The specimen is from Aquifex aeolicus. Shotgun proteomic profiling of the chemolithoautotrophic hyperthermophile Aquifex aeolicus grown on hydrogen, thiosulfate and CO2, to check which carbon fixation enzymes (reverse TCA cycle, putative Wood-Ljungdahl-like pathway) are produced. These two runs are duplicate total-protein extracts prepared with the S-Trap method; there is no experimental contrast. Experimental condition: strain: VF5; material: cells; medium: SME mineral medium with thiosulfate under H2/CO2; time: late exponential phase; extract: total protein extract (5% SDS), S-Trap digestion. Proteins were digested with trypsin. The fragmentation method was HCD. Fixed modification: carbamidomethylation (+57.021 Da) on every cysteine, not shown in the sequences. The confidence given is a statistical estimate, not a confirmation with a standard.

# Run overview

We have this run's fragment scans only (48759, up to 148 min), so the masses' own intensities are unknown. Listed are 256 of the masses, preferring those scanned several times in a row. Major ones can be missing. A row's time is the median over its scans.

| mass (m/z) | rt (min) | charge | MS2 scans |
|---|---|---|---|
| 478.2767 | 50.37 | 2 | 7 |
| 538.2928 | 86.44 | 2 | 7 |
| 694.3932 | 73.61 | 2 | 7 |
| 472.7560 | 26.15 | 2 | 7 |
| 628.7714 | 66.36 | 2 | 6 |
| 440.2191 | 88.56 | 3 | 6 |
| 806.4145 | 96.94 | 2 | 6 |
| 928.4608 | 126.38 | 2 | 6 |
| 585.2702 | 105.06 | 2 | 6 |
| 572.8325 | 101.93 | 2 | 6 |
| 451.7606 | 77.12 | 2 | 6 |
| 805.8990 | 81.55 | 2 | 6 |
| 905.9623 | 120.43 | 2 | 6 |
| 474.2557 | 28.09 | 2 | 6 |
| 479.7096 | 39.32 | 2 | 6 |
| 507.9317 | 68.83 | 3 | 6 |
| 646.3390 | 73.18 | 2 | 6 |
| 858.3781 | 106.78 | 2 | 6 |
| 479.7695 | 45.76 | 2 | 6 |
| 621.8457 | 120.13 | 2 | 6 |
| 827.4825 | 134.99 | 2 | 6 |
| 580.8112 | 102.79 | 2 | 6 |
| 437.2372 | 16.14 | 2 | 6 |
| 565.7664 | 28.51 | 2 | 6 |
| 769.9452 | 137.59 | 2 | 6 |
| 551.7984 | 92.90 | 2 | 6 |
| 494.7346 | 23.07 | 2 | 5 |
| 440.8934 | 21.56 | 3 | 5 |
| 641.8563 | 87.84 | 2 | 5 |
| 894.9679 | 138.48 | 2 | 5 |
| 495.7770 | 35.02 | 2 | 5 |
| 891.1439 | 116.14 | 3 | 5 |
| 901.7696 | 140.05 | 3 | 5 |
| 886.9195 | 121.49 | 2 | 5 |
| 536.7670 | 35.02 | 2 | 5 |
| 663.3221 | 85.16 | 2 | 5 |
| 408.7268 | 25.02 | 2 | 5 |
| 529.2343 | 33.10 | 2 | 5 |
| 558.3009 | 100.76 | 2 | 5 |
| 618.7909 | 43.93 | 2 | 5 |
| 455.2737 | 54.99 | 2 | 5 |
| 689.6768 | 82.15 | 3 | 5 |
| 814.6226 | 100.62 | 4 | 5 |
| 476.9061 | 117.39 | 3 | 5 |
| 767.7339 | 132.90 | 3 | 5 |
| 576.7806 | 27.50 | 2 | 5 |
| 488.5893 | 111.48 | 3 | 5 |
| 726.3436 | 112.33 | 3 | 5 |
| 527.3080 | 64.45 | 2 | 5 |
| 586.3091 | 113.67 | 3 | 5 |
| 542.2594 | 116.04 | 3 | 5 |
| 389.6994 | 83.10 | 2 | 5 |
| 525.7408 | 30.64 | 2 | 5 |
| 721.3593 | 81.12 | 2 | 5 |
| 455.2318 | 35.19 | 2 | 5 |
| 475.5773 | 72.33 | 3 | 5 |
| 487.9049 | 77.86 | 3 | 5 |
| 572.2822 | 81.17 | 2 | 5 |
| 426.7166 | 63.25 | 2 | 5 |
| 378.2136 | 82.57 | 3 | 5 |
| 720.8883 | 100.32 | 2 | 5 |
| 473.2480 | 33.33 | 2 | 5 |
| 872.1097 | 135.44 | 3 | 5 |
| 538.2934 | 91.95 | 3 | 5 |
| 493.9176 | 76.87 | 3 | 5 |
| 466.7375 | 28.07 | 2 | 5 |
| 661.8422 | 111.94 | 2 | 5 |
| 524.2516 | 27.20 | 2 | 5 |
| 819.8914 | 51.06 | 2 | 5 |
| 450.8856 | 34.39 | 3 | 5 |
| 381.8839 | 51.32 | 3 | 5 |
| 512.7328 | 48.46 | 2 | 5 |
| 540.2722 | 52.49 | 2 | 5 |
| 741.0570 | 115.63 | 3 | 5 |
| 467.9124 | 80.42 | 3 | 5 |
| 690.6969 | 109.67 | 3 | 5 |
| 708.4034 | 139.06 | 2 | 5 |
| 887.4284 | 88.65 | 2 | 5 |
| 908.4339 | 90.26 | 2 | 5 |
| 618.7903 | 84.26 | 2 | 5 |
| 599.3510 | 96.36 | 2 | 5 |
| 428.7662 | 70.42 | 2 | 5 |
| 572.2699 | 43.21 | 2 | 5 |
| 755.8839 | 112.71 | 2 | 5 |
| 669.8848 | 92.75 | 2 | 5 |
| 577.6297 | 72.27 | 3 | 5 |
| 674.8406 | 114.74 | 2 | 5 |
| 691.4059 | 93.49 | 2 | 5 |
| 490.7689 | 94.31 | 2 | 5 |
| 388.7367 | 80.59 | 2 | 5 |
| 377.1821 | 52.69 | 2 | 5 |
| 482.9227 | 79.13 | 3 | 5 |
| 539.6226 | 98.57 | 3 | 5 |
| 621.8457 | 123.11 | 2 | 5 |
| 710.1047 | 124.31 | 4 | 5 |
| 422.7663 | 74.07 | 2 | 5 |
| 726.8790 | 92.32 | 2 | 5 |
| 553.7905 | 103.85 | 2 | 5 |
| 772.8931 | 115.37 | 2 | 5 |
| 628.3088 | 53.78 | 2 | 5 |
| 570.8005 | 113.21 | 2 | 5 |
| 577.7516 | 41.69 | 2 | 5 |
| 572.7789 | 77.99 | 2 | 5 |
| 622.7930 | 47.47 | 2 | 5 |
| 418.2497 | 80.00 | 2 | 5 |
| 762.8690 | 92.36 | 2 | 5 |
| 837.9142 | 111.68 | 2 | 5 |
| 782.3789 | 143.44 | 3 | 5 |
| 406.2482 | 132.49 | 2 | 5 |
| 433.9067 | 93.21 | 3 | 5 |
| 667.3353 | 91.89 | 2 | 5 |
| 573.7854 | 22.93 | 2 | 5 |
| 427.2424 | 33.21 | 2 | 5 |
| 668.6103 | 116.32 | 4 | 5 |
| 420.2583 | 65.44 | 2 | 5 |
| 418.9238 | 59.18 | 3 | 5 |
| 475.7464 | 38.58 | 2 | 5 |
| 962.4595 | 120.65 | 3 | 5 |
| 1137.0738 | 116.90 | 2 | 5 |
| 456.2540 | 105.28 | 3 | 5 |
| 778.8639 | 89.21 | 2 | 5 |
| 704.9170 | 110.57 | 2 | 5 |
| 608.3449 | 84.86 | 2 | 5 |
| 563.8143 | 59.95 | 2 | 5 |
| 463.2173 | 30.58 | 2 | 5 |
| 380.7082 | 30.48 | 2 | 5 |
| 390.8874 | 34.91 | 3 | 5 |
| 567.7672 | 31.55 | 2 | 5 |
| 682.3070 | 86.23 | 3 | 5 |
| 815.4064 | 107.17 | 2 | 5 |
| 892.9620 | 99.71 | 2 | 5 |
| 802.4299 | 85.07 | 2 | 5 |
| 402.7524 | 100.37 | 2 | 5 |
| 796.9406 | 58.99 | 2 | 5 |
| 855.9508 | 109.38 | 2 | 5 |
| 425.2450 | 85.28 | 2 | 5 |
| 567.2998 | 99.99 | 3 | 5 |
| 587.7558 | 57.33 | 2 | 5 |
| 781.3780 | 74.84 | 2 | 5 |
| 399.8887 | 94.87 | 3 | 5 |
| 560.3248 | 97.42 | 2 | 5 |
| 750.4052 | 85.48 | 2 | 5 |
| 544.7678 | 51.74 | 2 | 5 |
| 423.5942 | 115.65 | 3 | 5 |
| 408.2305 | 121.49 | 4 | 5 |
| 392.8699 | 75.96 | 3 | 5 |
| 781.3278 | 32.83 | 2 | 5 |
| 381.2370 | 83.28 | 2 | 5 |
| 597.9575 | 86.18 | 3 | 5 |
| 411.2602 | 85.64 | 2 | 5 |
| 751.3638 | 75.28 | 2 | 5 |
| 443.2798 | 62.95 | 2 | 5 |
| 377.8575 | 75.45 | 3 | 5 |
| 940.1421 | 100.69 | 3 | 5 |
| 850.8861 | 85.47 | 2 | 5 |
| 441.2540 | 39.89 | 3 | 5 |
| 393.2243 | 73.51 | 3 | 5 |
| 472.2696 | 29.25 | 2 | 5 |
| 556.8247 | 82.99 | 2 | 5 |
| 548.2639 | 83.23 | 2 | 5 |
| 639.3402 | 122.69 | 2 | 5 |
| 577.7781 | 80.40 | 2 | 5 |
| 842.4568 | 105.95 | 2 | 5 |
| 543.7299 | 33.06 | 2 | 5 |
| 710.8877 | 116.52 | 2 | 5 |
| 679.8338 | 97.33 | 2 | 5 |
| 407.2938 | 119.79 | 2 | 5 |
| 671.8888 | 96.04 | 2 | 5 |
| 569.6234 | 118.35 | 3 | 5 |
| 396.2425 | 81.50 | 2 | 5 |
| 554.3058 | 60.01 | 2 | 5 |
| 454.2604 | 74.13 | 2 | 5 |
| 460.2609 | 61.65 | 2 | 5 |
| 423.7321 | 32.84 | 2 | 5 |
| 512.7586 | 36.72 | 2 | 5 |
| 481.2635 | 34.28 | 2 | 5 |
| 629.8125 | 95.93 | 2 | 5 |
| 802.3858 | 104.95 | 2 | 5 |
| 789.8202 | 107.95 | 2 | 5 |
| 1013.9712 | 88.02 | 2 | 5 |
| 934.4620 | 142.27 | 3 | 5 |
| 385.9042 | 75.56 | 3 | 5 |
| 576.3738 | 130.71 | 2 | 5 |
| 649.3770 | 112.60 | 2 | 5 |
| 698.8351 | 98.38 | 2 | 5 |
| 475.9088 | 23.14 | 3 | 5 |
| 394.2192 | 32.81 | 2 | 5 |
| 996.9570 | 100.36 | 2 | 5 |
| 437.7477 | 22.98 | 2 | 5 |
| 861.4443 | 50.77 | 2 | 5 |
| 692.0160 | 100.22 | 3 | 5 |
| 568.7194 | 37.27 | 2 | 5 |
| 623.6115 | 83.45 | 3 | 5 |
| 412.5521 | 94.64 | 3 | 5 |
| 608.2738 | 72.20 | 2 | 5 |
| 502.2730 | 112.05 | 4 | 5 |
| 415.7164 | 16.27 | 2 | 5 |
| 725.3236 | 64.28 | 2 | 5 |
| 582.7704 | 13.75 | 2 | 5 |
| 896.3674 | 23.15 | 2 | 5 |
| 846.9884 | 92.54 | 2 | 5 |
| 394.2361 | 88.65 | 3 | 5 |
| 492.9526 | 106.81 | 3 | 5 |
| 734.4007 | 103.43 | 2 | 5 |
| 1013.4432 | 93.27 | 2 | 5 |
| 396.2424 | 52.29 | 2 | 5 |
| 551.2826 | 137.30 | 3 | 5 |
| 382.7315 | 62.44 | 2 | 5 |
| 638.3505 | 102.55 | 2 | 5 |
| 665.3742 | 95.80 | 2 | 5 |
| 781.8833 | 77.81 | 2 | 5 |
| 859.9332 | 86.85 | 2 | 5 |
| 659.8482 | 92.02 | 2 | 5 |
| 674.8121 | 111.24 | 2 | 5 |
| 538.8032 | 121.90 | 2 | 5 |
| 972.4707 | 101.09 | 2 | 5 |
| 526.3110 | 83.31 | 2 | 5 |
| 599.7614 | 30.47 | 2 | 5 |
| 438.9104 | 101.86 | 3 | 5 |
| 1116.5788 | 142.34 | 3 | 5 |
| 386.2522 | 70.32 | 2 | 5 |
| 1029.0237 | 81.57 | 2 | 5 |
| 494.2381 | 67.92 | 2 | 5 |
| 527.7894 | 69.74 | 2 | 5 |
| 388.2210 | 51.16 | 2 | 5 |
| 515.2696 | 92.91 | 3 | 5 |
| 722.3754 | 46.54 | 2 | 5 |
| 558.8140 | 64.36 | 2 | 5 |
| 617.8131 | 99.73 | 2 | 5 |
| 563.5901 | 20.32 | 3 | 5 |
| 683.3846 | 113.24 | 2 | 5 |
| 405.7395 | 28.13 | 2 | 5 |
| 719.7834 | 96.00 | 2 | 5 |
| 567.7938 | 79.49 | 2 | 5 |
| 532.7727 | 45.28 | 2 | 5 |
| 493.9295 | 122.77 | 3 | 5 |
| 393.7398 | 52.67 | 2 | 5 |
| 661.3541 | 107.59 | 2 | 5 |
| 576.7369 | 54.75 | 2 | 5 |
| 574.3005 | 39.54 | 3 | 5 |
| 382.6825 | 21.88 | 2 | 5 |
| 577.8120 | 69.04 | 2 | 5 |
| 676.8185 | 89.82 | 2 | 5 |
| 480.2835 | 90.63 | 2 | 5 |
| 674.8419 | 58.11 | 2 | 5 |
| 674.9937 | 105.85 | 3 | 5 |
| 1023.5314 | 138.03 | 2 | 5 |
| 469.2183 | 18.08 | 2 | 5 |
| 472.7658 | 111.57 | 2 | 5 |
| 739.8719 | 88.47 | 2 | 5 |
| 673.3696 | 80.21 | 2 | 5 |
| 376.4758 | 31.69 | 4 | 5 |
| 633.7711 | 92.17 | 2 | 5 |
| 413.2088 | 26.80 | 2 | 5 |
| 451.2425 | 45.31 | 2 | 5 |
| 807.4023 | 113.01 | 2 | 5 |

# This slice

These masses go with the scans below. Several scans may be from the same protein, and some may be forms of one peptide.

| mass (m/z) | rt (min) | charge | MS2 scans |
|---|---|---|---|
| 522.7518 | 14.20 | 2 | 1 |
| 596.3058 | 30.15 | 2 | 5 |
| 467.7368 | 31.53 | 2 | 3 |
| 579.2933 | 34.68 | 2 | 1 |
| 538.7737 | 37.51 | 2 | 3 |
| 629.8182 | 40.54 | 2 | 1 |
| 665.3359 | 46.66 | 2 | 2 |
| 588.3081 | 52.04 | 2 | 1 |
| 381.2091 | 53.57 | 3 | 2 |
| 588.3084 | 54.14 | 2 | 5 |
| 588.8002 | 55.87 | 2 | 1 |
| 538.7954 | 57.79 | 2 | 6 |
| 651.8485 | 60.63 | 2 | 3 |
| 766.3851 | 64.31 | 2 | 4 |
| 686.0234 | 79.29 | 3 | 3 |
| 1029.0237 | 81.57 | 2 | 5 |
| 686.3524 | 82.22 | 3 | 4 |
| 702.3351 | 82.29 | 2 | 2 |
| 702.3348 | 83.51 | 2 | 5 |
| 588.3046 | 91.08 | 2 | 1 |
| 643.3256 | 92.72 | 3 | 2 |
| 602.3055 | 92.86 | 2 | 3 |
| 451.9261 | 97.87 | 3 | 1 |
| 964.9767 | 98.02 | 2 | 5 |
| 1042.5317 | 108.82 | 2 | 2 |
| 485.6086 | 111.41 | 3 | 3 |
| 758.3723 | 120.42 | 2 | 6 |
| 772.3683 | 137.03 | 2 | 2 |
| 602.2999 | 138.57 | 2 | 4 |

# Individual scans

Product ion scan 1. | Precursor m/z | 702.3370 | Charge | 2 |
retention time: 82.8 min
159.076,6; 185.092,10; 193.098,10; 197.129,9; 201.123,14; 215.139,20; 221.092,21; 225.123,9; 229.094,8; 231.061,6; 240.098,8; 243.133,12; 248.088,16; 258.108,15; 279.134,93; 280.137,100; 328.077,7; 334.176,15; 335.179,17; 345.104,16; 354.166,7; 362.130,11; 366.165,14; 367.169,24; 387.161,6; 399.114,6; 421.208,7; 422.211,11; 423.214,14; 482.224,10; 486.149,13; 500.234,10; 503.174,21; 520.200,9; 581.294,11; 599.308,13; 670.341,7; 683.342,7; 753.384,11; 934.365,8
Marked peaks: 503.174: y5-NH3, 215.139: a2, 248.088: y2, 345.104: y3-NH3, 599.308: b5, 243.133: b2, 362.130: y3, 753.384: b7-H2O, 581.294: b5-H2O, 500.234: b4, 482.224: b4-H2O, 520.200: y5, 225.123: b2-H2O, 354.166: b3-H2O, 670.341: b6, 231.061: y2-NH3, 387.161: internal-SANN
Proposed sequence: EIEQVATISANND
Probability correct: 0.99
Protein: Chaperonin GroEL (groEL, O67943)

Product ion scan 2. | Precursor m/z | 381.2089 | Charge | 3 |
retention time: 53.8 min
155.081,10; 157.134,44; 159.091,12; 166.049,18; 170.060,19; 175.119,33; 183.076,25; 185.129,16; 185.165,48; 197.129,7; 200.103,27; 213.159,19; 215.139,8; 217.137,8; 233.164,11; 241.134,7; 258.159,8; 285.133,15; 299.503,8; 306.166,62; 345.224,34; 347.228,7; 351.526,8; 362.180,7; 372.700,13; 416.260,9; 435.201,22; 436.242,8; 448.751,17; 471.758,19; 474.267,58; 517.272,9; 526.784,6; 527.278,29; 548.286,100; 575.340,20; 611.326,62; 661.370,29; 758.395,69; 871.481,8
Marked peaks: 758.395: y6, 306.166: y5 2+, 611.326: y5, 474.267: y4, 157.134: internal-AI-CO, 345.224: y3, 175.119: y1, 527.278: y9-NH3 2+, 200.103: b2, 183.076: b2-NH3, 471.758: y8 2+, 185.129: internal-AI, 285.133: internal-FH, 436.242: y7 2+, 871.481: y7, 526.784: y9-H2O 2+
Proposed sequence: AQAIFHEGLR
Probability correct: 0.99
Protein: Chaperonin GroEL (groEL, O67943)

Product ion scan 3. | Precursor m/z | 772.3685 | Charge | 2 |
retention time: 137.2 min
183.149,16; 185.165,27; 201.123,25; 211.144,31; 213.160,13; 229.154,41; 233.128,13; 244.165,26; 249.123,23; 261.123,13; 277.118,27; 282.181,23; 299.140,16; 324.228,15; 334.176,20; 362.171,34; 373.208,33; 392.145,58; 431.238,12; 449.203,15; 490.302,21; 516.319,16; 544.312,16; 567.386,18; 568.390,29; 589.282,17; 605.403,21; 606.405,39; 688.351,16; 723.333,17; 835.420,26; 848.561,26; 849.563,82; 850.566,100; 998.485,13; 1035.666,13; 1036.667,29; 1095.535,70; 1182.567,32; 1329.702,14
Marked peaks: 1095.535: y9, 362.171: b3, 373.208: y3, 1182.567: y10, 835.420: y7, 334.176: a3, 723.333: internal-PYFVTD, 589.282: y5, 688.351: y6, 449.203: b4, 998.485: y8
Proposed sequence: (+27.99)-GYLSPYFVTDPEK
Probability correct: 0.85
Protein: Chaperonin GroEL (groEL, O67943)

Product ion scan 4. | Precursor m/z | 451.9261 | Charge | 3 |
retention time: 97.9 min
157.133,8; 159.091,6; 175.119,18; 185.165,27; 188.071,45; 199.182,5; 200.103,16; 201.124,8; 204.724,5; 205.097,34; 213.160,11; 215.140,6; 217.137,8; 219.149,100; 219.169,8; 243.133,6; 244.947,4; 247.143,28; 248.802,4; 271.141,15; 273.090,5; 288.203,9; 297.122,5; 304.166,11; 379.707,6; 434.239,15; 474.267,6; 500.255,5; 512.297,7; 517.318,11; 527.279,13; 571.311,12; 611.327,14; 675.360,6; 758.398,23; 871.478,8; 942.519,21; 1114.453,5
Compared with scan 2, the neutral mass is about 212.15 Da heavier. Shared peaks include that scan's y1, y4, y5, y6 and y7.
Marked peaks: 185.165: a2, 758.398: y6, 942.519: y8, 175.119: y1, 271.141: internal-AQA, 611.327: y5, 527.279: y9-NH3 2+, 571.311: y10 2+, 213.160: b2, 288.203: y2, 871.478: y7, 379.707: y6 2+, 474.267: y4
Proposed sequence: VLAQAIFHEGLR
Probability correct: 0.99
Protein: Chaperonin GroEL (groEL, O67943)

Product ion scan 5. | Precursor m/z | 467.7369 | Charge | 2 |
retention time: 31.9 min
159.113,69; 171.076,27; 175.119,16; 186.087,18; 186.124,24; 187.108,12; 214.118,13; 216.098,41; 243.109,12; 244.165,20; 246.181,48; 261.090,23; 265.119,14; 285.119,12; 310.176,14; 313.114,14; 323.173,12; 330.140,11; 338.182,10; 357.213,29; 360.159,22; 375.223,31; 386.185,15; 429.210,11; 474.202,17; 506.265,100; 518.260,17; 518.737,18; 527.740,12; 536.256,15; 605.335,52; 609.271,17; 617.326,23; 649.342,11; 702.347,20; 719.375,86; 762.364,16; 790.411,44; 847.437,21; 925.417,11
Marked peaks: 506.265: y4, 719.375: y6, 605.335: y5, 246.181: y2, 790.411: y7, 216.098: b3, 375.223: y3, 357.213: y3-H2O, 186.124: internal-NV-CO, 261.090: internal-ME, 360.159: internal-VME, 847.437: y8, 702.347: y6-NH3, 186.087: internal-AN, 474.202: internal-NVME, 313.114: b4-NH3, 214.118: internal-NV, 243.109: internal-GAN, 429.210: b5, 330.140: b4
Proposed sequence: SGANVMEVK
Probability correct: 0.99
Protein: Chaperonin GroEL (groEL, O67943)

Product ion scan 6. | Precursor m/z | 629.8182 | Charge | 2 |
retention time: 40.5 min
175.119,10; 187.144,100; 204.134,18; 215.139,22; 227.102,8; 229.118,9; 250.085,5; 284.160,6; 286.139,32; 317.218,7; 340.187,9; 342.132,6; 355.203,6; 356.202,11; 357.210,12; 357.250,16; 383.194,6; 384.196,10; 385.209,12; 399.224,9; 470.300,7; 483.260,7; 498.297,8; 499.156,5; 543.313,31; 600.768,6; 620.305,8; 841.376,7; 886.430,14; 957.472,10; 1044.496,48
Marked peaks: 187.144: a2, 1044.496: y10, 543.313: y5, 215.139: b2, 204.134: y2, 886.430: y8, 340.187: internal-PEI, 227.102: internal-PE, 317.218: y3, 342.132: internal-DPE, 284.160: b3-H2O
Proposed sequence: TISANNDPEIGK
Probability correct: 0.99
Protein: Chaperonin GroEL (groEL, O67943)

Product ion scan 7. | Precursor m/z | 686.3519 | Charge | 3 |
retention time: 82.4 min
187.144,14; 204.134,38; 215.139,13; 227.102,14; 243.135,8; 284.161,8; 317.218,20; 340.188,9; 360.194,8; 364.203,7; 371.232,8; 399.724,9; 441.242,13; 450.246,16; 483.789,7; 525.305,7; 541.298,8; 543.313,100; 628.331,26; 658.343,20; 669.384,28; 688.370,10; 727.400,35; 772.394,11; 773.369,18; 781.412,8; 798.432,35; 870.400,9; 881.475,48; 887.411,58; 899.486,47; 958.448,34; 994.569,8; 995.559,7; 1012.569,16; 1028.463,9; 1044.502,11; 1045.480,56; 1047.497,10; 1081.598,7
Compared with scan 6, this peptide measures about 798.41 Da heavier. Recurring here: scan 6's y2, y3 and y5.
Marked peaks: 543.313: y5, 887.411: y8, 1045.480: y10, 881.475: b8-H2O, 899.486: b8, 204.134: y2, 798.432: b7, 727.400: b6, 958.448: y9, 628.331: b5, 317.218: y3, 658.343: y6, 773.369: y7, 1012.569: b9, 450.246: b8 2+, 227.102: internal-PE, 187.144: internal-TI-CO, 441.242: b8-H2O 2+, 215.139: internal-TI, 1028.463: y10-NH3, 340.188: internal-PEI, 399.724: b7 2+, 541.298: b10-H2O 2+, 371.232: b3, 243.135: internal-EI, 994.569: b9-H2O, 781.412: b7-NH3, 364.203: b6 2+, 525.305: y5-H2O, 1081.598: b10-H2O
Proposed sequence: KEIEQVATISANN(+0.98)DPEIGK
Probability correct: 0.95
Alternative assignments: KEIEQVATISAN(+0.98)NDPEIGK (prob. 0.05)
Too few site-determining ions to place the modification firmly.
Protein: Chaperonin GroEL (groEL, O67943)

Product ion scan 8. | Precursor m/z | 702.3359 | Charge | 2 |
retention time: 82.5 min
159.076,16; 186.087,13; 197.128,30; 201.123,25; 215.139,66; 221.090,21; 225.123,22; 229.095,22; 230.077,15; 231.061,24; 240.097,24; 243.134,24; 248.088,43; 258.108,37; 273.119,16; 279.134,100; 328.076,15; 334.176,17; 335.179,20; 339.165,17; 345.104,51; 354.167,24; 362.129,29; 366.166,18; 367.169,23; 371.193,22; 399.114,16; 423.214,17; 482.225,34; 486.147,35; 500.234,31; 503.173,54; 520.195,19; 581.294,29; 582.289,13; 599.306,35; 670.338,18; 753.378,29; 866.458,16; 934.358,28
The same precursor as scan 1 and at about the same time. Shared peaks include that scan's b2, b4, b5, b6, y2, y3 and y5.
Marked peaks: 215.139: a2, 503.173: y5-NH3, 345.104: y3-NH3, 248.088: y2, 258.108: internal-EQ, 599.306: b5, 482.225: b4-H2O, 500.234: b4, 581.294: b5-H2O, 362.129: y3, 753.378: b7-H2O, 201.123: internal-IS, 354.167: b3-H2O, 240.097: internal-EQ-H2O, 243.134: b2, 231.061: y2-NH3, 225.123: b2-H2O, 229.095: internal-NN, 371.193: internal-IEQ, 520.195: y5, 670.338: b6, 866.458: b8-H2O, 159.076: internal-SA, 273.119: internal-SAN, 230.077: y2-H2O, 186.087: internal-AN
Proposed sequence: EIEQVATISANND
Probability correct: 0.99
Protein: Chaperonin GroEL (groEL, O67943)

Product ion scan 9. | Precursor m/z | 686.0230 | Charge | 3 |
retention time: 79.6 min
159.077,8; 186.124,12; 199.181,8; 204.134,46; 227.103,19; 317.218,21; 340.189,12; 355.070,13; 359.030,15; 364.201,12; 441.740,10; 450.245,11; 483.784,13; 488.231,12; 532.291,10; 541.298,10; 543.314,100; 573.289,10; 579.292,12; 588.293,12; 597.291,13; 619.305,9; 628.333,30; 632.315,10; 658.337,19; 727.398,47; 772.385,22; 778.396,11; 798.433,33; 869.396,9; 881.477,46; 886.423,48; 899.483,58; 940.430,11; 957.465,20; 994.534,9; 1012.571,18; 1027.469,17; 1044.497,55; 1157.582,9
Relative to scan 7, the neutral mass is about 0.99 Da lighter. Recurring here: scan 7's b7, b8, b8 2+, b9, y2, y3, y5 and y6. Shifted by that mass: that scan's y7 to 772.385, y8 to 886.423, y9 to 957.465, y10 to 1044.497.
Marked peaks: 543.314: y5, 899.483: b8, 1044.497: y10, 886.423: y8, 727.398: b6, 204.134: y2, 881.477: b8-H2O, 798.433: b7, 628.333: b5, 772.385: y7, 317.218: y3, 957.465: y9, 658.337: y6, 227.103: internal-PE, 1012.571: b9, 1027.469: y10-NH3, 186.124: y2-H2O, 579.292: y11 2+, 340.189: internal-PEI, 364.201: b6 2+, 450.245: b8 2+, 940.430: y9-NH3, 541.298: b10-H2O 2+, 1157.582: y11, 869.396: y8-NH3, 159.077: internal-SA
Proposed sequence: KEIEQVATISANNDPEIGK
Probability correct: 0.99
Protein: Chaperonin GroEL (groEL, O67943)

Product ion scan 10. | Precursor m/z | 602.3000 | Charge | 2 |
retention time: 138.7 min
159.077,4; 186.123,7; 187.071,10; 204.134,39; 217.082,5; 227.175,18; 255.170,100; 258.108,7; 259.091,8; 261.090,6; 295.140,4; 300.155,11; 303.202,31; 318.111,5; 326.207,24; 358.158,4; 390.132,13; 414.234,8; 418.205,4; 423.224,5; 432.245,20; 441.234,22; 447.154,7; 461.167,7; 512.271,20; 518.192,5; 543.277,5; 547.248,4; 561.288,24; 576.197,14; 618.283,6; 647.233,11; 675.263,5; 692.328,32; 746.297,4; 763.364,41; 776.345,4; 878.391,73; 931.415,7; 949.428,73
Marked peaks: 255.170: b2, 878.391: y8, 949.428: y9, 763.364: y7, 204.134: y2, 692.328: y6, 303.202: y3, 561.288: y5, 326.207: b3, 441.234: b4, 512.271: b5, 432.245: y4, 227.175: a2, 390.132: internal-MEE, 300.155: internal-IAD, 187.071: internal-AD, 259.091: internal-EE, 414.234: y4-H2O, 258.108: internal-ADA, 461.167: internal-AMEE, 447.154: internal-DAME, 186.123: y2-H2O, 931.415: y9-H2O, 261.090: internal-ME, 543.277: y5-H2O, 318.111: internal-DAM, 423.224: b4-H2O, 358.158: internal-EEV, 159.077: internal-AD-CO
Proposed sequence: (+27.99)-IIADAMEEVGK
Probability correct: 0.90
Protein: Chaperonin GroEL (groEL, O67943)

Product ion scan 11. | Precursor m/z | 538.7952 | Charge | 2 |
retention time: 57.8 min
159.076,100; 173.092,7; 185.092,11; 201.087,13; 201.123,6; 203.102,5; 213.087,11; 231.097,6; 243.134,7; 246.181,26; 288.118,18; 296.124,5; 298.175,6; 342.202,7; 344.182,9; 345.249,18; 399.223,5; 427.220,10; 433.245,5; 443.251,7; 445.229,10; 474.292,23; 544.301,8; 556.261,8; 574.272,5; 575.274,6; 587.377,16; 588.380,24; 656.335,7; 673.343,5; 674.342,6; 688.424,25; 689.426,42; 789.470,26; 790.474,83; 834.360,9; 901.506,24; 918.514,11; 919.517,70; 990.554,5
Marked peaks: 159.076: b2, 246.181: y2, 789.470: y7, 688.424: y6, 474.292: y4, 345.249: y3, 288.118: b3, 587.377: y5, 201.087: internal-AE, 918.514: y8, 185.092: internal-TT-H2O, 213.087: internal-ET-H2O, 445.229: internal-ETTL, 344.182: internal-TLE, 443.251: internal-TLEV, 243.134: internal-LE, 173.092: internal-AE-CO, 342.202: internal-LEV, 231.097: internal-ET, 203.102: internal-TT
Proposed sequence: SAETTLEVVK
Probability correct: 0.99
Protein: Chaperonin GroEL (groEL, O67943)

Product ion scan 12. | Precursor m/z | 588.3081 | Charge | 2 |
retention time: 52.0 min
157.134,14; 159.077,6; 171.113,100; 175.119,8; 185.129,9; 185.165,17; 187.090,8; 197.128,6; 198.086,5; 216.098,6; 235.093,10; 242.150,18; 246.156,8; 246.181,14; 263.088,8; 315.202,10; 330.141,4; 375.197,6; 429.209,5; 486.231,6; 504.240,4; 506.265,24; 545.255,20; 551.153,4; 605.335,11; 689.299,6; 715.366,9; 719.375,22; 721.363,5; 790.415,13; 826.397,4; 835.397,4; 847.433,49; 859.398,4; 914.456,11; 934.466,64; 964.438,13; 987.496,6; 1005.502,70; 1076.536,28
Against scan 5, the neutral mass is about 241.14 Da heavier. Recurring here: scan 5's y2, y4, y5, y6, y7 and y8.
Marked peaks: 171.113: b2, 1005.502: y10, 934.466: y9, 847.433: y8, 1076.536: y11, 506.265: y4, 719.375: y6, 242.150: b3, 246.181: y2, 790.415: y7, 605.335: y5, 216.098: internal-ASG, 159.077: internal-AS, 987.496: y10-H2O, 198.086: internal-ASG-H2O, 330.141: internal-SGAN
Proposed sequence: VAASGANVMEVK
Probability correct: 0.99
Protein: Chaperonin GroEL (groEL, O67943)

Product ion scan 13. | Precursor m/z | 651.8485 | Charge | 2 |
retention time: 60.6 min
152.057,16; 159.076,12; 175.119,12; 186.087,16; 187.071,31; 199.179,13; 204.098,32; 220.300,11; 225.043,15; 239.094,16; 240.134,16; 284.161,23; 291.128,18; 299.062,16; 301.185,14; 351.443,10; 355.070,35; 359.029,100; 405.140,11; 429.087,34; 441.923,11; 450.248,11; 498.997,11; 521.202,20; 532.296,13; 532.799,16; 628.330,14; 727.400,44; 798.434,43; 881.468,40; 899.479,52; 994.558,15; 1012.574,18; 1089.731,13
Compared with scan 9, the neutral mass is about 753.36 Da lighter. Shared peaks include scan 9's b5, b6, b7, b8, b8 2+ and b9. Moved by the same mass: that scan's y9 to 204.098 (y2 here), y10 to 291.128 (y3 here).
Marked peaks: 899.479: b8, 727.400: b6, 798.434: b7, 881.468: b8-H2O, 204.098: y2, 187.071: y2-NH3, 291.128: y3, 1012.574: b9, 186.087: y2-H2O, 240.134: b2-H2O, 994.558: b9-H2O, 628.330: b5, 159.076: internal-SA, 450.248: b8 2+
Proposed sequence: KEIEQVATISAN
Probability correct: 0.99
Protein: Chaperonin GroEL (groEL, O67943)

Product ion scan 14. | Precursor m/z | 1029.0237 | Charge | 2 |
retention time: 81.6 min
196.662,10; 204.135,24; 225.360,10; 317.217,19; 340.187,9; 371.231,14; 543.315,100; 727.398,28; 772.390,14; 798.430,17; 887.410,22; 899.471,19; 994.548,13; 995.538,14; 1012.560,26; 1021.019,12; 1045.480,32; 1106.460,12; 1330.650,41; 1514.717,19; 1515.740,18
Same neutral mass as scan 7, at another charge. A modification may sit on another residue here, which would move the fragments between the two sites. The peaks in common include scan 7's b7, b8, b9, y2, y3, y5, y8 and y10.
Marked peaks: 543.315: y5, 1330.650: y13, 1045.480: y10, 727.398: b6, 1012.560: b9, 204.135: y2, 887.410: y8, 899.471: b8, 317.217: y3, 1514.717: b14, 798.430: b7, 371.231: b3, 772.390: y7, 995.538: b9-NH3, 994.548: b9-H2O, 340.187: internal-PEI
Proposed sequence: KEIEQVATISAN(+0.98)NDPEIGK
Probability correct: 0.90
Alternative assignments: KEIEQVATISANN(+0.98)DPEIGK (prob. 0.10)
Too few site-determining ions to place the modification firmly.
Protein: Chaperonin GroEL (groEL, O67943)

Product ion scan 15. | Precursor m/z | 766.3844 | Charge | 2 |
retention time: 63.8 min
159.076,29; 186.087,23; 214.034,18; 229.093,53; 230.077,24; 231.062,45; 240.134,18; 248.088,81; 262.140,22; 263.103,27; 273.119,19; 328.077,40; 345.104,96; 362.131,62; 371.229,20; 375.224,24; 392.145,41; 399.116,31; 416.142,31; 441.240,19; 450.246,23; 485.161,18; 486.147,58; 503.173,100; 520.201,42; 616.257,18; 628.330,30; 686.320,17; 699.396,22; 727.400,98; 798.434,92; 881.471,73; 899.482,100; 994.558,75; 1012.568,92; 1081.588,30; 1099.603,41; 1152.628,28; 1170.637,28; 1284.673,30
Against scan 1, this peptide measures about 128.09 Da heavier. Recurring here: scan 1's y2, y3 and y5. Shifted by that mass: that scan's b2 to 371.229 (b3 here), b4 to 628.330 (b5 here), b5 to 727.400 (b6 here), b6 to 798.434 (b7 here).
Marked peaks: 899.482: b8, 503.173: y5-NH3, 727.400: b6, 345.104: y3-NH3, 1012.568: b9, 798.434: b7, 248.088: y2, 994.558: b9-H2O, 881.471: b8-H2O, 362.131: y3, 229.093: internal-NN, 231.062: y2-NH3, 520.201: y5, 1099.603: b10, 416.142: y4-NH3, 1284.673: b12, 1081.588: b10-H2O, 628.330: b5, 159.076: internal-SA, 1152.628: b11-H2O, 1170.637: b11, 230.077: y2-H2O, 186.087: internal-AN, 450.246: b8 2+, 371.229: b3, 273.119: internal-SAN, 441.240: b8-H2O 2+, 616.257: y6-NH3, 240.134: b2-H2O
Proposed sequence: KEIEQVATISANND
Probability correct: 0.99
Protein: Chaperonin GroEL (groEL, O67943)

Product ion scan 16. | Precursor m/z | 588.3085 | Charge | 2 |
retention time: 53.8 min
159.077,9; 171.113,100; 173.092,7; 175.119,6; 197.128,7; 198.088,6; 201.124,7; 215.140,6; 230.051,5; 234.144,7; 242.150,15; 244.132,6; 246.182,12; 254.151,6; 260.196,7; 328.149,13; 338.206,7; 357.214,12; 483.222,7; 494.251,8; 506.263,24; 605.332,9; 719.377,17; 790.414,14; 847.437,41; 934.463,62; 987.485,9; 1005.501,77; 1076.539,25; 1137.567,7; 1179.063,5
Same precursor as scan 12, but 2 min later. Shared peaks include that scan's y4, y5, y6, y7, y8, y9, y10 and y11.
Marked peaks: 171.113: b2, 1005.501: y10, 934.463: y9, 847.437: y8, 1076.539: y11, 506.263: y4, 719.377: y6, 242.150: b3, 790.414: y7, 246.182: y2, 357.214: y3-H2O, 159.077: internal-AS, 987.485: y10-H2O, 605.332: y5, 494.251: y10-H2O 2+
Proposed sequence: VAASGANVMEVK
Probability correct: 0.99
Protein: Chaperonin GroEL (groEL, O67943)

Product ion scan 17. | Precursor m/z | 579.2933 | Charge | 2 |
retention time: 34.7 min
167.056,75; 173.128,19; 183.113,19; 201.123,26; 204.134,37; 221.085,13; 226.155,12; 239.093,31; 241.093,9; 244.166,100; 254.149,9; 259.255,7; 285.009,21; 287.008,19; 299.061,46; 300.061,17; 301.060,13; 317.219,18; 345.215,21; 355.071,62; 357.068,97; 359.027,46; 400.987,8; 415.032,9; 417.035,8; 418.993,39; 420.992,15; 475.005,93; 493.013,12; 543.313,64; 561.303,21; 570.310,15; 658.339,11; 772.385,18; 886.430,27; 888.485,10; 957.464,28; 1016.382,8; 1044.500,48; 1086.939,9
Compared with scan 6, the neutral mass is about 101.05 Da lighter. Recurring here: scan 6's y2, y3, y5, y8 and y10.
Marked peaks: 244.166: a3, 543.313: y5, 1044.500: y10, 204.134: y2, 957.464: y9, 886.430: y8, 201.123: b2, 173.128: a2, 183.113: b2-H2O, 772.385: y7, 317.219: y3, 658.339: y6, 254.149: b3-H2O
Proposed sequence: ISANNDPEIGK
Probability correct: 0.99
Protein: Chaperonin GroEL (groEL, O67943)

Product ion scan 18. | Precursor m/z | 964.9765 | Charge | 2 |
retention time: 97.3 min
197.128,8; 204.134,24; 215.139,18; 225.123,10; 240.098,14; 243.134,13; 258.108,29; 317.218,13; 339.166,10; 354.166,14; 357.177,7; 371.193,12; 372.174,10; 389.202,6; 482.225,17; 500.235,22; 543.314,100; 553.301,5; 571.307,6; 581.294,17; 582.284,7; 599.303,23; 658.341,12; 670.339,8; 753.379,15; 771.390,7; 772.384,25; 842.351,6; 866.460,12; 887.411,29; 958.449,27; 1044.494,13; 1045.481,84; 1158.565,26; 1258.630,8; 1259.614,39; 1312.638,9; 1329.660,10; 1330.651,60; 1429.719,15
Compared with scan 14, this peptide measures about 128.09 Da lighter. Recurring here: that scan's y2, y3, y5, y7, y8, y10 and y13. Moved by the same mass: that scan's b3 to 243.134 (b2 here), b6 to 599.303 (b5 here), b7 to 670.339 (b6 here), b8 to 771.390 (b7 here).
Marked peaks: 543.314: y5, 1045.481: y10, 1330.651: y13, 1259.614: y12, 887.411: y8, 258.108: internal-EQ, 958.449: y9, 1158.565: y11, 772.384: y7, 204.134: y2, 599.303: b5, 500.235: b4, 215.139: a2, 482.225: b4-H2O, 581.294: b5-H2O, 753.379: b7-H2O, 1429.719: y14, 354.166: b3-H2O, 240.098: internal-EQ-H2O, 243.134: b2, 317.218: y3, 371.193: internal-IEQ, 658.341: y6, 866.460: b8-H2O, 372.174: b3, 339.166: internal-EQV-H2O, 225.123: b2-H2O, 1312.638: y13-H2O, 670.339: b6, 771.390: b7, 357.177: internal-EQV, 571.307: a5
Proposed sequence: EIEQVATISAN(+0.98)NDPEIGK
Probability correct: 0.95
Protein: Chaperonin GroEL (groEL, O67943)

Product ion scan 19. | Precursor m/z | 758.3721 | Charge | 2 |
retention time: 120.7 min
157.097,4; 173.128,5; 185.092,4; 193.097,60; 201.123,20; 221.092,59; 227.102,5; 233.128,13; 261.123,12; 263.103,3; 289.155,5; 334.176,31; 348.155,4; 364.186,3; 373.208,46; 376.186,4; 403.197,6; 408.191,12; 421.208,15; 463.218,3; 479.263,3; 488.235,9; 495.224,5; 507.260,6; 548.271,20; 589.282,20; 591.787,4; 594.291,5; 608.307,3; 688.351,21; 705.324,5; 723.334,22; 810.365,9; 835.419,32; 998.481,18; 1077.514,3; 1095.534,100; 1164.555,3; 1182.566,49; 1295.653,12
Against scan 3, this peptide measures about 27.99 Da lighter. The peaks in common include that scan's y3, y5, y6, y7, y8, y9 and y10. Shifted by that mass: scan 3's b3 to 334.176, b4 to 421.208.
Marked peaks: 1095.534: y9, 193.097: a2, 221.092: b2, 1182.566: y10, 373.208: y3, 835.419: y7, 334.176: b3, 723.334: internal-PYFVTD, 688.351: y6, 589.282: y5, 201.123: internal-LS, 548.271: y9 2+, 998.481: y8, 421.208: b4, 233.128: internal-PY-CO, 261.123: internal-PY, 1295.653: y11, 408.191: internal-PYF, 488.235: y4, 403.197: b4-H2O, 507.260: internal-PYFV, 495.224: internal-SPYF, 173.128: internal-LS-CO, 227.102: internal-PE, 348.155: internal-SPY, 157.097: internal-SP-CO, 591.787: y10 2+, 185.092: internal-SP, 463.218: internal-FVTD, 608.307: internal-PYFVT, 1077.514: y9-H2O, 364.186: internal-YLS, 1164.555: y10-H2O
Proposed sequence: GYLSPYFVTDPEK
Probability correct: 0.99
Protein: Chaperonin GroEL (groEL, O67943)

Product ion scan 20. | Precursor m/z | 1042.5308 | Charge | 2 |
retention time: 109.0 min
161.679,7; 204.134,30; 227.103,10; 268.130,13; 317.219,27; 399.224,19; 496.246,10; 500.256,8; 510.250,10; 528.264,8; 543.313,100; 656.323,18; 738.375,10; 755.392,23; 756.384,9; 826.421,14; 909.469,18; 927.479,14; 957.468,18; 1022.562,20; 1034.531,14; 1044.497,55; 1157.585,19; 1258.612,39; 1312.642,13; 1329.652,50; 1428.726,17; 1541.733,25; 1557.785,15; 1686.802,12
Compared with scan 9, the neutral mass is about 28.00 Da heavier. Shared peaks include scan 9's y2, y3, y5, y9, y10 and y11. Moved by the same mass: scan 9's b5 to 656.323, b6 to 755.392, b7 to 826.421, b8 to 927.479.
Marked peaks: 543.313: y5, 1044.497: y10, 1329.652: y13, 1258.612: y12, 204.134: y2, 317.219: y3, 1541.733: b14, 755.392: b6, 1022.562: b9-H2O, 1157.585: y11, 399.224: b3, 656.323: b5, 909.469: b8-H2O, 957.468: y9, 1428.726: y14, 927.479: b8, 826.421: b7, 268.130: b2-H2O, 1312.642: y13-NH3, 510.250: b4-H2O, 738.375: b6-NH3, 227.103: internal-PE, 528.264: b4
Proposed sequence: (+27.99)-KEIEQVATISANNDPEIGK
Probability correct: 0.90
Protein: Chaperonin GroEL (groEL, O67943)

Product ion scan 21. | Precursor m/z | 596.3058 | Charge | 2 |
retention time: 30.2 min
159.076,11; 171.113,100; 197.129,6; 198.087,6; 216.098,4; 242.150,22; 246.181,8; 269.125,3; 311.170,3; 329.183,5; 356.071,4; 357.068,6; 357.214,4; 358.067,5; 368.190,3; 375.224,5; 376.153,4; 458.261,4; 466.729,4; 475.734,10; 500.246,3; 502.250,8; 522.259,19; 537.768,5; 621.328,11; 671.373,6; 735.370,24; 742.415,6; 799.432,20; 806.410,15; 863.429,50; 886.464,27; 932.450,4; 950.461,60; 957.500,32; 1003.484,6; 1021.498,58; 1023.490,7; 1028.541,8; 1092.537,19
Against scan 16, this peptide measures about 15.99 Da heavier. Recurring here: that scan's b2, b3 and y2. Moved by the same mass: scan 16's y4 to 522.259, y5 to 621.328, y6 to 735.370, y7 to 806.410, y8 to 863.429.
Marked peaks: 171.113: b2, 950.461: y9, 1021.498: y10, 863.429: y8, 957.500: y10-CH4SO, 886.464: y9-CH4SO, 735.370: y6, 242.150: b3, 799.432: y8-CH4SO, 522.259: y4, 1092.537: y11, 806.410: y7, 621.328: y5, 159.076: internal-AS, 475.734: y9 2+, 1028.541: y11-CH4SO, 502.250: y10-H2O 2+, 246.181: y2, 671.373: y6-CH4SO, 1003.484: y10-H2O, 742.415: y7-CH4SO, 198.087: internal-ASG-H2O, 537.768: y11-H2O 2+, 329.183: b4, 375.224: y3, 376.153: internal-VM(+15.99)E, 458.261: y4-CH4SO, 466.729: y9-H2O 2+, 357.214: y3-H2O, 932.450: y9-H2O, 216.098: internal-ASG, 368.190: y6 2+, 311.170: b4-H2O
Proposed sequence: VAASGANVM(+15.99)EVK
Probability correct: 0.99
Protein: Chaperonin GroEL (groEL, O67943)

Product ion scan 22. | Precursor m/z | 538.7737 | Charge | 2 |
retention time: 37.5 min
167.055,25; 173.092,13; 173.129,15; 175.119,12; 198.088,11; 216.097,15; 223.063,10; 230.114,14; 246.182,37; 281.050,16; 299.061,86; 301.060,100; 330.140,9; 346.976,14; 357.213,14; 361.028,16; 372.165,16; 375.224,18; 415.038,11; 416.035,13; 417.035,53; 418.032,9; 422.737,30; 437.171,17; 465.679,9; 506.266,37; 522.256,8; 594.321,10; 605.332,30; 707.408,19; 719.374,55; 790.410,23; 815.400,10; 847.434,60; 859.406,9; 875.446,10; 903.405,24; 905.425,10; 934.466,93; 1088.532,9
Compared with scan 12, this peptide measures about 99.07 Da lighter. Shared peaks include scan 12's y2, y4, y5, y6, y7, y8 and y9.
Marked peaks: 934.466: y9, 847.434: y8, 719.374: y6, 246.182: y2, 506.266: y4, 605.332: y5, 790.410: y7, 375.224: y3, 216.097: internal-ASG, 357.213: y3-H2O, 230.114: b3, 198.088: internal-ASG-H2O, 330.140: internal-SGAN
Proposed sequence: AASGANVMEVK
Probability correct: 0.99
Protein: Chaperonin GroEL (groEL, O67943)

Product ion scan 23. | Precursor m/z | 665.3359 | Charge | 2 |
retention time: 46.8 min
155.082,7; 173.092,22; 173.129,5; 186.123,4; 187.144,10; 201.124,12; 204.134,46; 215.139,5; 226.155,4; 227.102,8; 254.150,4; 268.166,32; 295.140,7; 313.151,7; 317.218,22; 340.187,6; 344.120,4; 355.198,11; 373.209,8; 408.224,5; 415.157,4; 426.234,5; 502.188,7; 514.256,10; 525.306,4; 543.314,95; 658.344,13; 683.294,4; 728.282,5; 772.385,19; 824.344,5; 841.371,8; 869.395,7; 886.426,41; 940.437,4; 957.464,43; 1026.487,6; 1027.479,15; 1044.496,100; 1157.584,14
Against scan 6, this peptide measures about 71.04 Da heavier. Recurring here: that scan's y2, y3, y5, y8 and y10.
Marked peaks: 1044.496: y10, 543.314: y5, 204.134: y2, 957.464: y9, 886.426: y8, 268.166: b3-H2O, 317.218: y3, 173.092: b2, 772.385: y7, 1027.479: y10-NH3, 1157.584: y11, 658.344: y6, 201.124: internal-IS, 355.198: b4-H2O, 187.144: internal-TI-CO, 373.209: b4, 227.102: internal-PE, 155.082: b2-H2O, 869.395: y8-NH3, 340.187: internal-PEI, 1026.487: y10-H2O, 173.129: internal-IS-CO, 426.234: b5-H2O, 215.139: internal-TI, 525.306: y5-H2O, 940.437: y9-NH3, 186.123: y2-H2O, 344.120: internal-NND, 415.157: internal-ANND
Proposed sequence: ATISANNDPEIGK
Probability correct: 0.99
Protein: Chaperonin GroEL (groEL, O67943)

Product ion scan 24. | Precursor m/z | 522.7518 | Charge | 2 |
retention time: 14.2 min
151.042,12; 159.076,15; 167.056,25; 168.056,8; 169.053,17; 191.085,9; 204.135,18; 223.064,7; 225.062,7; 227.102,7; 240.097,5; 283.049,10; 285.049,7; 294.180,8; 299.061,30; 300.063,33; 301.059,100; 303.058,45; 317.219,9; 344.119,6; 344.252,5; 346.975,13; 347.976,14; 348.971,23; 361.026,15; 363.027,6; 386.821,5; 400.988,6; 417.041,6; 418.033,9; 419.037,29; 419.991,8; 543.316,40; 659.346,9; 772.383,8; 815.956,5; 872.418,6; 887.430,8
Compared with scan 17, this peptide measures about 113.08 Da lighter. Shared peaks include that scan's y2, y3, y5 and y7.
Marked peaks: 543.316: y5, 204.135: y2, 159.076: b2, 317.219: y3, 772.383: y7
Proposed sequence: SANNDPEIGK
Probability correct: 0.99
Protein: Chaperonin GroEL (groEL, O67943)

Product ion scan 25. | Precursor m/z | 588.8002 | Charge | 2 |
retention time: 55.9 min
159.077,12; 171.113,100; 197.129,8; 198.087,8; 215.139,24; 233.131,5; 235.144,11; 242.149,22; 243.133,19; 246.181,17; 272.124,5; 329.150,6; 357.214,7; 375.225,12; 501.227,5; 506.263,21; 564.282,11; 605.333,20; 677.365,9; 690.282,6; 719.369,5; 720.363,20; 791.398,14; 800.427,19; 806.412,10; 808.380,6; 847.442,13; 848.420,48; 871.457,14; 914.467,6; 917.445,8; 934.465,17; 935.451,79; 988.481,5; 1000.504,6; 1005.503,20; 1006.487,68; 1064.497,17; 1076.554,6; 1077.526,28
Against scan 16, this peptide measures about 0.98 Da heavier. Recurring here: scan 16's b2, b3, y2, y4 and y5. Shifted by that mass: that scan's y6 to 720.363, y7 to 791.398, y8 to 848.420, y9 to 935.451, y10 to 1006.487.
Marked peaks: 171.113: b2, 935.451: y9, 1006.487: y10, 848.420: y8, 1077.526: y11, 242.149: b3, 506.263: y4, 720.363: y6, 605.333: y5, 246.181: y2, 791.398: y7, 159.077: internal-AS, 375.225: y3, 917.445: y9-H2O, 357.214: y3-H2O, 988.481: y10-H2O
Proposed sequence: VAASGAN(+0.98)VMEVK
Probability correct: 0.98
Protein: Chaperonin GroEL (groEL, O67943)

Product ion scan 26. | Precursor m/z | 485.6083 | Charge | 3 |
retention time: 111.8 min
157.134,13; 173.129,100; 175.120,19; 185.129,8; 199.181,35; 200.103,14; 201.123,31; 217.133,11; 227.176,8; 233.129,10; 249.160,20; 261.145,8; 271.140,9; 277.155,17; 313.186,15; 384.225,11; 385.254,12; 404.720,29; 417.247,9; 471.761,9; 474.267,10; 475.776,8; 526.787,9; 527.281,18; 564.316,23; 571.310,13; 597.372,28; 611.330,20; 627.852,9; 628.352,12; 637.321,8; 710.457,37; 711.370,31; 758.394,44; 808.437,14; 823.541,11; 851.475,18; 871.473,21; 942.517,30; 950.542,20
Relative to scan 4, the neutral mass is about 101.05 Da heavier. Recurring here: scan 4's y1, y4, y5, y6, y7, y8 and y10 2+.
Marked peaks: 173.129: a2, 758.394: y6, 201.123: b2, 942.517: y8, 871.473: y7, 611.330: y5, 175.120: y1, 527.281: y9-NH3 2+, 313.186: internal-LAQ, 200.103: internal-AQ, 157.134: internal-LA-CO, 571.310: y10 2+, 628.352: y11 2+ iso1, 384.225: internal-LAQA, 474.267: y4, 471.761: y8 2+, 627.852: y11 2+, 526.787: y9-H2O 2+, 271.140: internal-AQA, 185.129: internal-LA
Proposed sequence: TVLAQAIFHEGLR
Probability correct: 0.99
Protein: Chaperonin GroEL (groEL, O67943)

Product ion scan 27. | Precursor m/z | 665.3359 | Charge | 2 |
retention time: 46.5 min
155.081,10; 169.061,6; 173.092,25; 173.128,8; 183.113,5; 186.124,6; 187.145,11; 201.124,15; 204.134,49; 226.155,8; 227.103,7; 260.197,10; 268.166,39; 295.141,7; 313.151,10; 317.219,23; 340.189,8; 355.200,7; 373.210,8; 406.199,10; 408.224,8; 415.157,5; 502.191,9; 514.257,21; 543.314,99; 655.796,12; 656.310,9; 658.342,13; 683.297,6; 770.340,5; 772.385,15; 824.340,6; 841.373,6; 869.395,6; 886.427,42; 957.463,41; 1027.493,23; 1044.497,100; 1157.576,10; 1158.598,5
The same precursor as scan 23 and at about the same time. The peaks in common include scan 23's y3, y5, y6, y7, y8, y9, y10 and y11.
Marked peaks: 1044.497: y10, 543.314: y5, 204.134: y2, 886.427: y8, 957.463: y9, 268.166: b3-H2O, 173.092: b2, 317.219: y3, 772.385: y7, 201.124: internal-IS, 658.342: y6, 1157.576: y11, 155.081: b2-H2O, 340.189: internal-PEI, 373.210: b4, 173.128: internal-IS-CO, 355.200: b4-H2O, 227.103: internal-PE, 186.124: y2-H2O, 869.395: y8-NH3, 770.340: b8-NH3, 183.113: internal-IS-H2O, 415.157: internal-ANND
Proposed sequence: ATISANNDPEIGK
Probability correct: 0.99
Protein: Chaperonin GroEL (groEL, O67943)

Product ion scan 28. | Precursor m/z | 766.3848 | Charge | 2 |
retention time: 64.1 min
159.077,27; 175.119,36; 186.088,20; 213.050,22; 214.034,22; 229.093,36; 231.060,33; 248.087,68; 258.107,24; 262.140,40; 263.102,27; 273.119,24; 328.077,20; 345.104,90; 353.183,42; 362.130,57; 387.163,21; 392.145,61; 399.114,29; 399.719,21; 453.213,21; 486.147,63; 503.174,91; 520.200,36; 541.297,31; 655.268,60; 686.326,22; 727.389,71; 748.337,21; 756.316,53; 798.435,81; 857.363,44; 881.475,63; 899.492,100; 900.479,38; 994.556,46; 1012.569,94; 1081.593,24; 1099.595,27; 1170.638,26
Same precursor as scan 15 and at about the same time. Recurring here: scan 15's b7, b8, b9, b10, b11, y2, y3 and y5.
Marked peaks: 899.492: b8, 1012.569: b9, 503.174: y5-NH3, 345.104: y3-NH3, 798.435: b7, 727.389: b6, 248.087: y2, 881.475: b8-H2O, 362.130: y3, 994.556: b9-H2O, 520.200: y5, 229.093: internal-NN, 231.060: y2-NH3, 541.297: b10-H2O 2+, 1099.595: b10, 159.077: internal-SA, 1170.638: b11, 273.119: internal-SAN, 258.107: internal-EQ, 1081.593: b10-H2O, 399.719: b7 2+, 387.163: internal-SANN, 186.088: internal-AN
Proposed sequence: KEIEQVATISANND
Probability correct: 0.99
Protein: Chaperonin GroEL (groEL, O67943)

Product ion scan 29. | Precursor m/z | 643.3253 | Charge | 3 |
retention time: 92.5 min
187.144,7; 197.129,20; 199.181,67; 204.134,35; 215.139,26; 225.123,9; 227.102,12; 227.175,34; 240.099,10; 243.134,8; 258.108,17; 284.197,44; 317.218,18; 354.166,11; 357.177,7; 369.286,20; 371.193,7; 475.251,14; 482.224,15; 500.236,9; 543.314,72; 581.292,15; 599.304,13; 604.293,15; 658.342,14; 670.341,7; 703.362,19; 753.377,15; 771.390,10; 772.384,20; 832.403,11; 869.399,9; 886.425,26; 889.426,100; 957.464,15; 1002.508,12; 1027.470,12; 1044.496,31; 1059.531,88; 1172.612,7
Against scan 18, this peptide measures about 0.98 Da lighter. The peaks in common include scan 18's b5, b6, b7, y2, y3, y5, y6 and y7. Moved by the same mass: scan 18's y8 to 886.425, y9 to 957.464, y10 to 1044.496.
Marked peaks: 543.314: y5, 204.134: y2, 1044.496: y10, 886.425: y8, 215.139: a2, 772.384: y7, 317.218: y3, 258.108: internal-EQ, 482.224: b4-H2O, 753.377: b7-H2O, 957.464: y9, 581.292: b5-H2O, 658.342: y6, 599.304: b5, 1027.470: y10-NH3, 227.102: internal-PE, 354.166: b3-H2O, 240.099: internal-EQ-H2O, 771.390: b7, 225.123: b2-H2O, 869.399: y8-NH3, 500.236: b4, 243.134: b2, 371.193: internal-IEQ, 670.341: b6, 357.177: internal-EQV
Proposed sequence: EIEQVATISANNDPEIGK
Probability correct: 0.99
Protein: Chaperonin GroEL (groEL, O67943)
Probably co-isolated: LLGIGEVEAQEK [z=2] - 227.175: b2, 284.197: b3, 475.251: y4, 604.293: y5, 703.362: y6, 832.403: y7, 889.426: y8, 1002.508: y9, 1059.531: y10, 1172.612: y11

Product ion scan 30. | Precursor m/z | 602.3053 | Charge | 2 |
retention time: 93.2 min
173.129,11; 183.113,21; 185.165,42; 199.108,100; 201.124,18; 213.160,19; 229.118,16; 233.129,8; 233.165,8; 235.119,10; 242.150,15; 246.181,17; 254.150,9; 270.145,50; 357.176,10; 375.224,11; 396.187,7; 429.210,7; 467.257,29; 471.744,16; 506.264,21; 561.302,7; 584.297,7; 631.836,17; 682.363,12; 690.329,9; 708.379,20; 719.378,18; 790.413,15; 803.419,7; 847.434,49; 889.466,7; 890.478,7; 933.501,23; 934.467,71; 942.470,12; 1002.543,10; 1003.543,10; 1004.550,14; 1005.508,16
Relative to scan 16, the neutral mass is about 27.99 Da heavier. The peaks in common include scan 16's y2, y4, y6, y7, y8, y9 and y10. Moved by the same mass: that scan's b2 to 199.108, b3 to 270.145.
Marked peaks: 199.108: b2, 934.467: y9, 270.145: b3, 847.434: y8, 506.264: y4, 201.124: internal-EV-CO, 719.378: y6, 246.181: y2, 1005.508: y10, 229.118: internal-EV, 242.150: a3, 790.413: y7, 375.224: y3, 357.176: b4, 396.187: b5-H2O
Proposed sequence: (+27.99)-VAASGANVMEVK
Probability correct: 0.90
Protein: Chaperonin GroEL (groEL, O67943)

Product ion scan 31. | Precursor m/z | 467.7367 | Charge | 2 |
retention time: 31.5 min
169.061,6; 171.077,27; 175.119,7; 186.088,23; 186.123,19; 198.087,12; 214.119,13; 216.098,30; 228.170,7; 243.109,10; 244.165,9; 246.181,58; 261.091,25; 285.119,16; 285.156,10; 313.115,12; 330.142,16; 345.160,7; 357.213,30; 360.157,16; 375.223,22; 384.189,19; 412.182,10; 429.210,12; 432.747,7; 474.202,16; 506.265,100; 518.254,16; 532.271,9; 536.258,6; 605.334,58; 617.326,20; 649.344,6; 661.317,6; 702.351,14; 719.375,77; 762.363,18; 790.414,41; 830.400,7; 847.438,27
The same precursor as scan 5 and at about the same time. The peaks in common include scan 5's b5, y2, y3, y4, y5, y6, y7 and y8.
Marked peaks: 506.265: y4, 719.375: y6, 246.181: y2, 605.334: y5, 790.414: y7, 216.098: b3, 357.213: y3-H2O, 847.438: y8, 261.091: internal-ME, 186.088: internal-AN, 375.223: y3, 186.123: internal-NV-CO, 474.202: internal-NVME, 330.142: b4, 360.157: internal-VME, 702.351: y6-NH3, 214.119: internal-NV, 198.087: b3-H2O, 313.115: b4-NH3, 429.210: b5, 412.182: b5-NH3, 243.109: internal-GAN, 285.156: internal-ANV, 345.160: internal-NVM, 228.170: y2-H2O
Proposed sequence: SGANVMEVK
Probability correct: 0.99
Protein: Chaperonin GroEL (groEL, O67943)

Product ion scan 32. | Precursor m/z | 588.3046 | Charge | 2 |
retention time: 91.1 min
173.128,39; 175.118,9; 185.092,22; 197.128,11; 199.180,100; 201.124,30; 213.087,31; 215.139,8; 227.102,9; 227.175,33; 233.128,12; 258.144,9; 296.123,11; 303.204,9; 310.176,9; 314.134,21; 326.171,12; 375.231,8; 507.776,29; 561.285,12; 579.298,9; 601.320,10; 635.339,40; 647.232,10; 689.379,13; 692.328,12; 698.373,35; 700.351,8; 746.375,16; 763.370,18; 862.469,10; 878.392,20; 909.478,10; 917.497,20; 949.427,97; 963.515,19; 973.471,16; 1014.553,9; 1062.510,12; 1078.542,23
Relative to scan 10, the neutral mass is about 27.99 Da lighter. Recurring here: scan 10's y3, y5, y6, y7, y8 and y9. Shifted by that mass: that scan's b2 to 227.175.
Marked peaks: 199.180: a2, 949.427: y9, 227.175: b2, 878.392: y8, 763.370: y7, 561.285: y5, 1062.510: y10, 692.328: y6, 579.298: prec-H2O 2+, 303.204: y3
Proposed sequence: IIADAMEEVGK
Probability correct: 0.99
Protein: Chaperonin GroEL (groEL, O67943)

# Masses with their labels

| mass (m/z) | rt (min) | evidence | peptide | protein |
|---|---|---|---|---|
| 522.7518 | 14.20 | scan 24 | SANNDPEIGK | groEL |
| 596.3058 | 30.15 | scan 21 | VAASGANVM(+15.99)EVK | groEL |
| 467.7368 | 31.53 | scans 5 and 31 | SGANVMEVK | groEL |
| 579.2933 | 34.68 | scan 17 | ISANNDPEIGK | groEL |
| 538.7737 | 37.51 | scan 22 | AASGANVMEVK | groEL |
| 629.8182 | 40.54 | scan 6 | TISANNDPEIGK | groEL |
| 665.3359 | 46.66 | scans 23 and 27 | ATISANNDPEIGK | groEL |
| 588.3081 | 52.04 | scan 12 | VAASGANVMEVK | groEL |
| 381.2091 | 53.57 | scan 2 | AQAIFHEGLR | groEL |
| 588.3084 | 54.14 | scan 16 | VAASGANVMEVK | groEL |
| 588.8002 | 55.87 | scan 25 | VAASGAN(+0.98)VMEVK | groEL |
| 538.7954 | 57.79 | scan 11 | SAETTLEVVK | groEL |
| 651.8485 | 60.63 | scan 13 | KEIEQVATISAN | groEL |
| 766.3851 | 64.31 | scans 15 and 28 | KEIEQVATISANND | groEL |
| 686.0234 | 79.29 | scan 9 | KEIEQVATISANNDPEIGK | groEL |
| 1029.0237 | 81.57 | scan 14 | KEIEQVATISAN(+0.98)NDPEIGK (site uncertain) | groEL |
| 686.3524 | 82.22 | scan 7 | KEIEQVATISANN(+0.98)DPEIGK (site uncertain) | groEL |
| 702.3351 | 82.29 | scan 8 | EIEQVATISANND | groEL |
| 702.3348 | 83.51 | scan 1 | EIEQVATISANND | groEL |
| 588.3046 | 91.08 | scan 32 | IIADAMEEVGK | groEL |
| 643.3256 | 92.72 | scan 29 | EIEQVATISANNDPEIGK | groEL |
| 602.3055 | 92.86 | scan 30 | (+27.99)-VAASGANVMEVK | groEL |
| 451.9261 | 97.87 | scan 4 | VLAQAIFHEGLR | groEL |
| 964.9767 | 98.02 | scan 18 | EIEQVATISAN(+0.98)NDPEIGK | groEL |
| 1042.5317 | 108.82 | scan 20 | (+27.99)-KEIEQVATISANNDPEIGK | groEL |
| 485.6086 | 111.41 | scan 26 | TVLAQAIFHEGLR | groEL |
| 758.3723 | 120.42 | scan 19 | GYLSPYFVTDPEK | groEL |
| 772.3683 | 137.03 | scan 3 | (+27.99)-GYLSPYFVTDPEK | groEL |
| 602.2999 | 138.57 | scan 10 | (+27.99)-IIADAMEEVGK | groEL |

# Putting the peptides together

- Scans 1, 2, 3, 4, 5, 6, 7, 8, 9, 10, 11, 12, 13, 14, 15, 16, 17, 18, 19, 20, 21, 22, 23, 24, 25, 26, 27, 28, 29, 30, 31 and 32: 18 peptides of Chaperonin GroEL (groEL, O67943). These scans cover residues 93-117, 142-171, 182-191 and 198-210 of its 545 residues.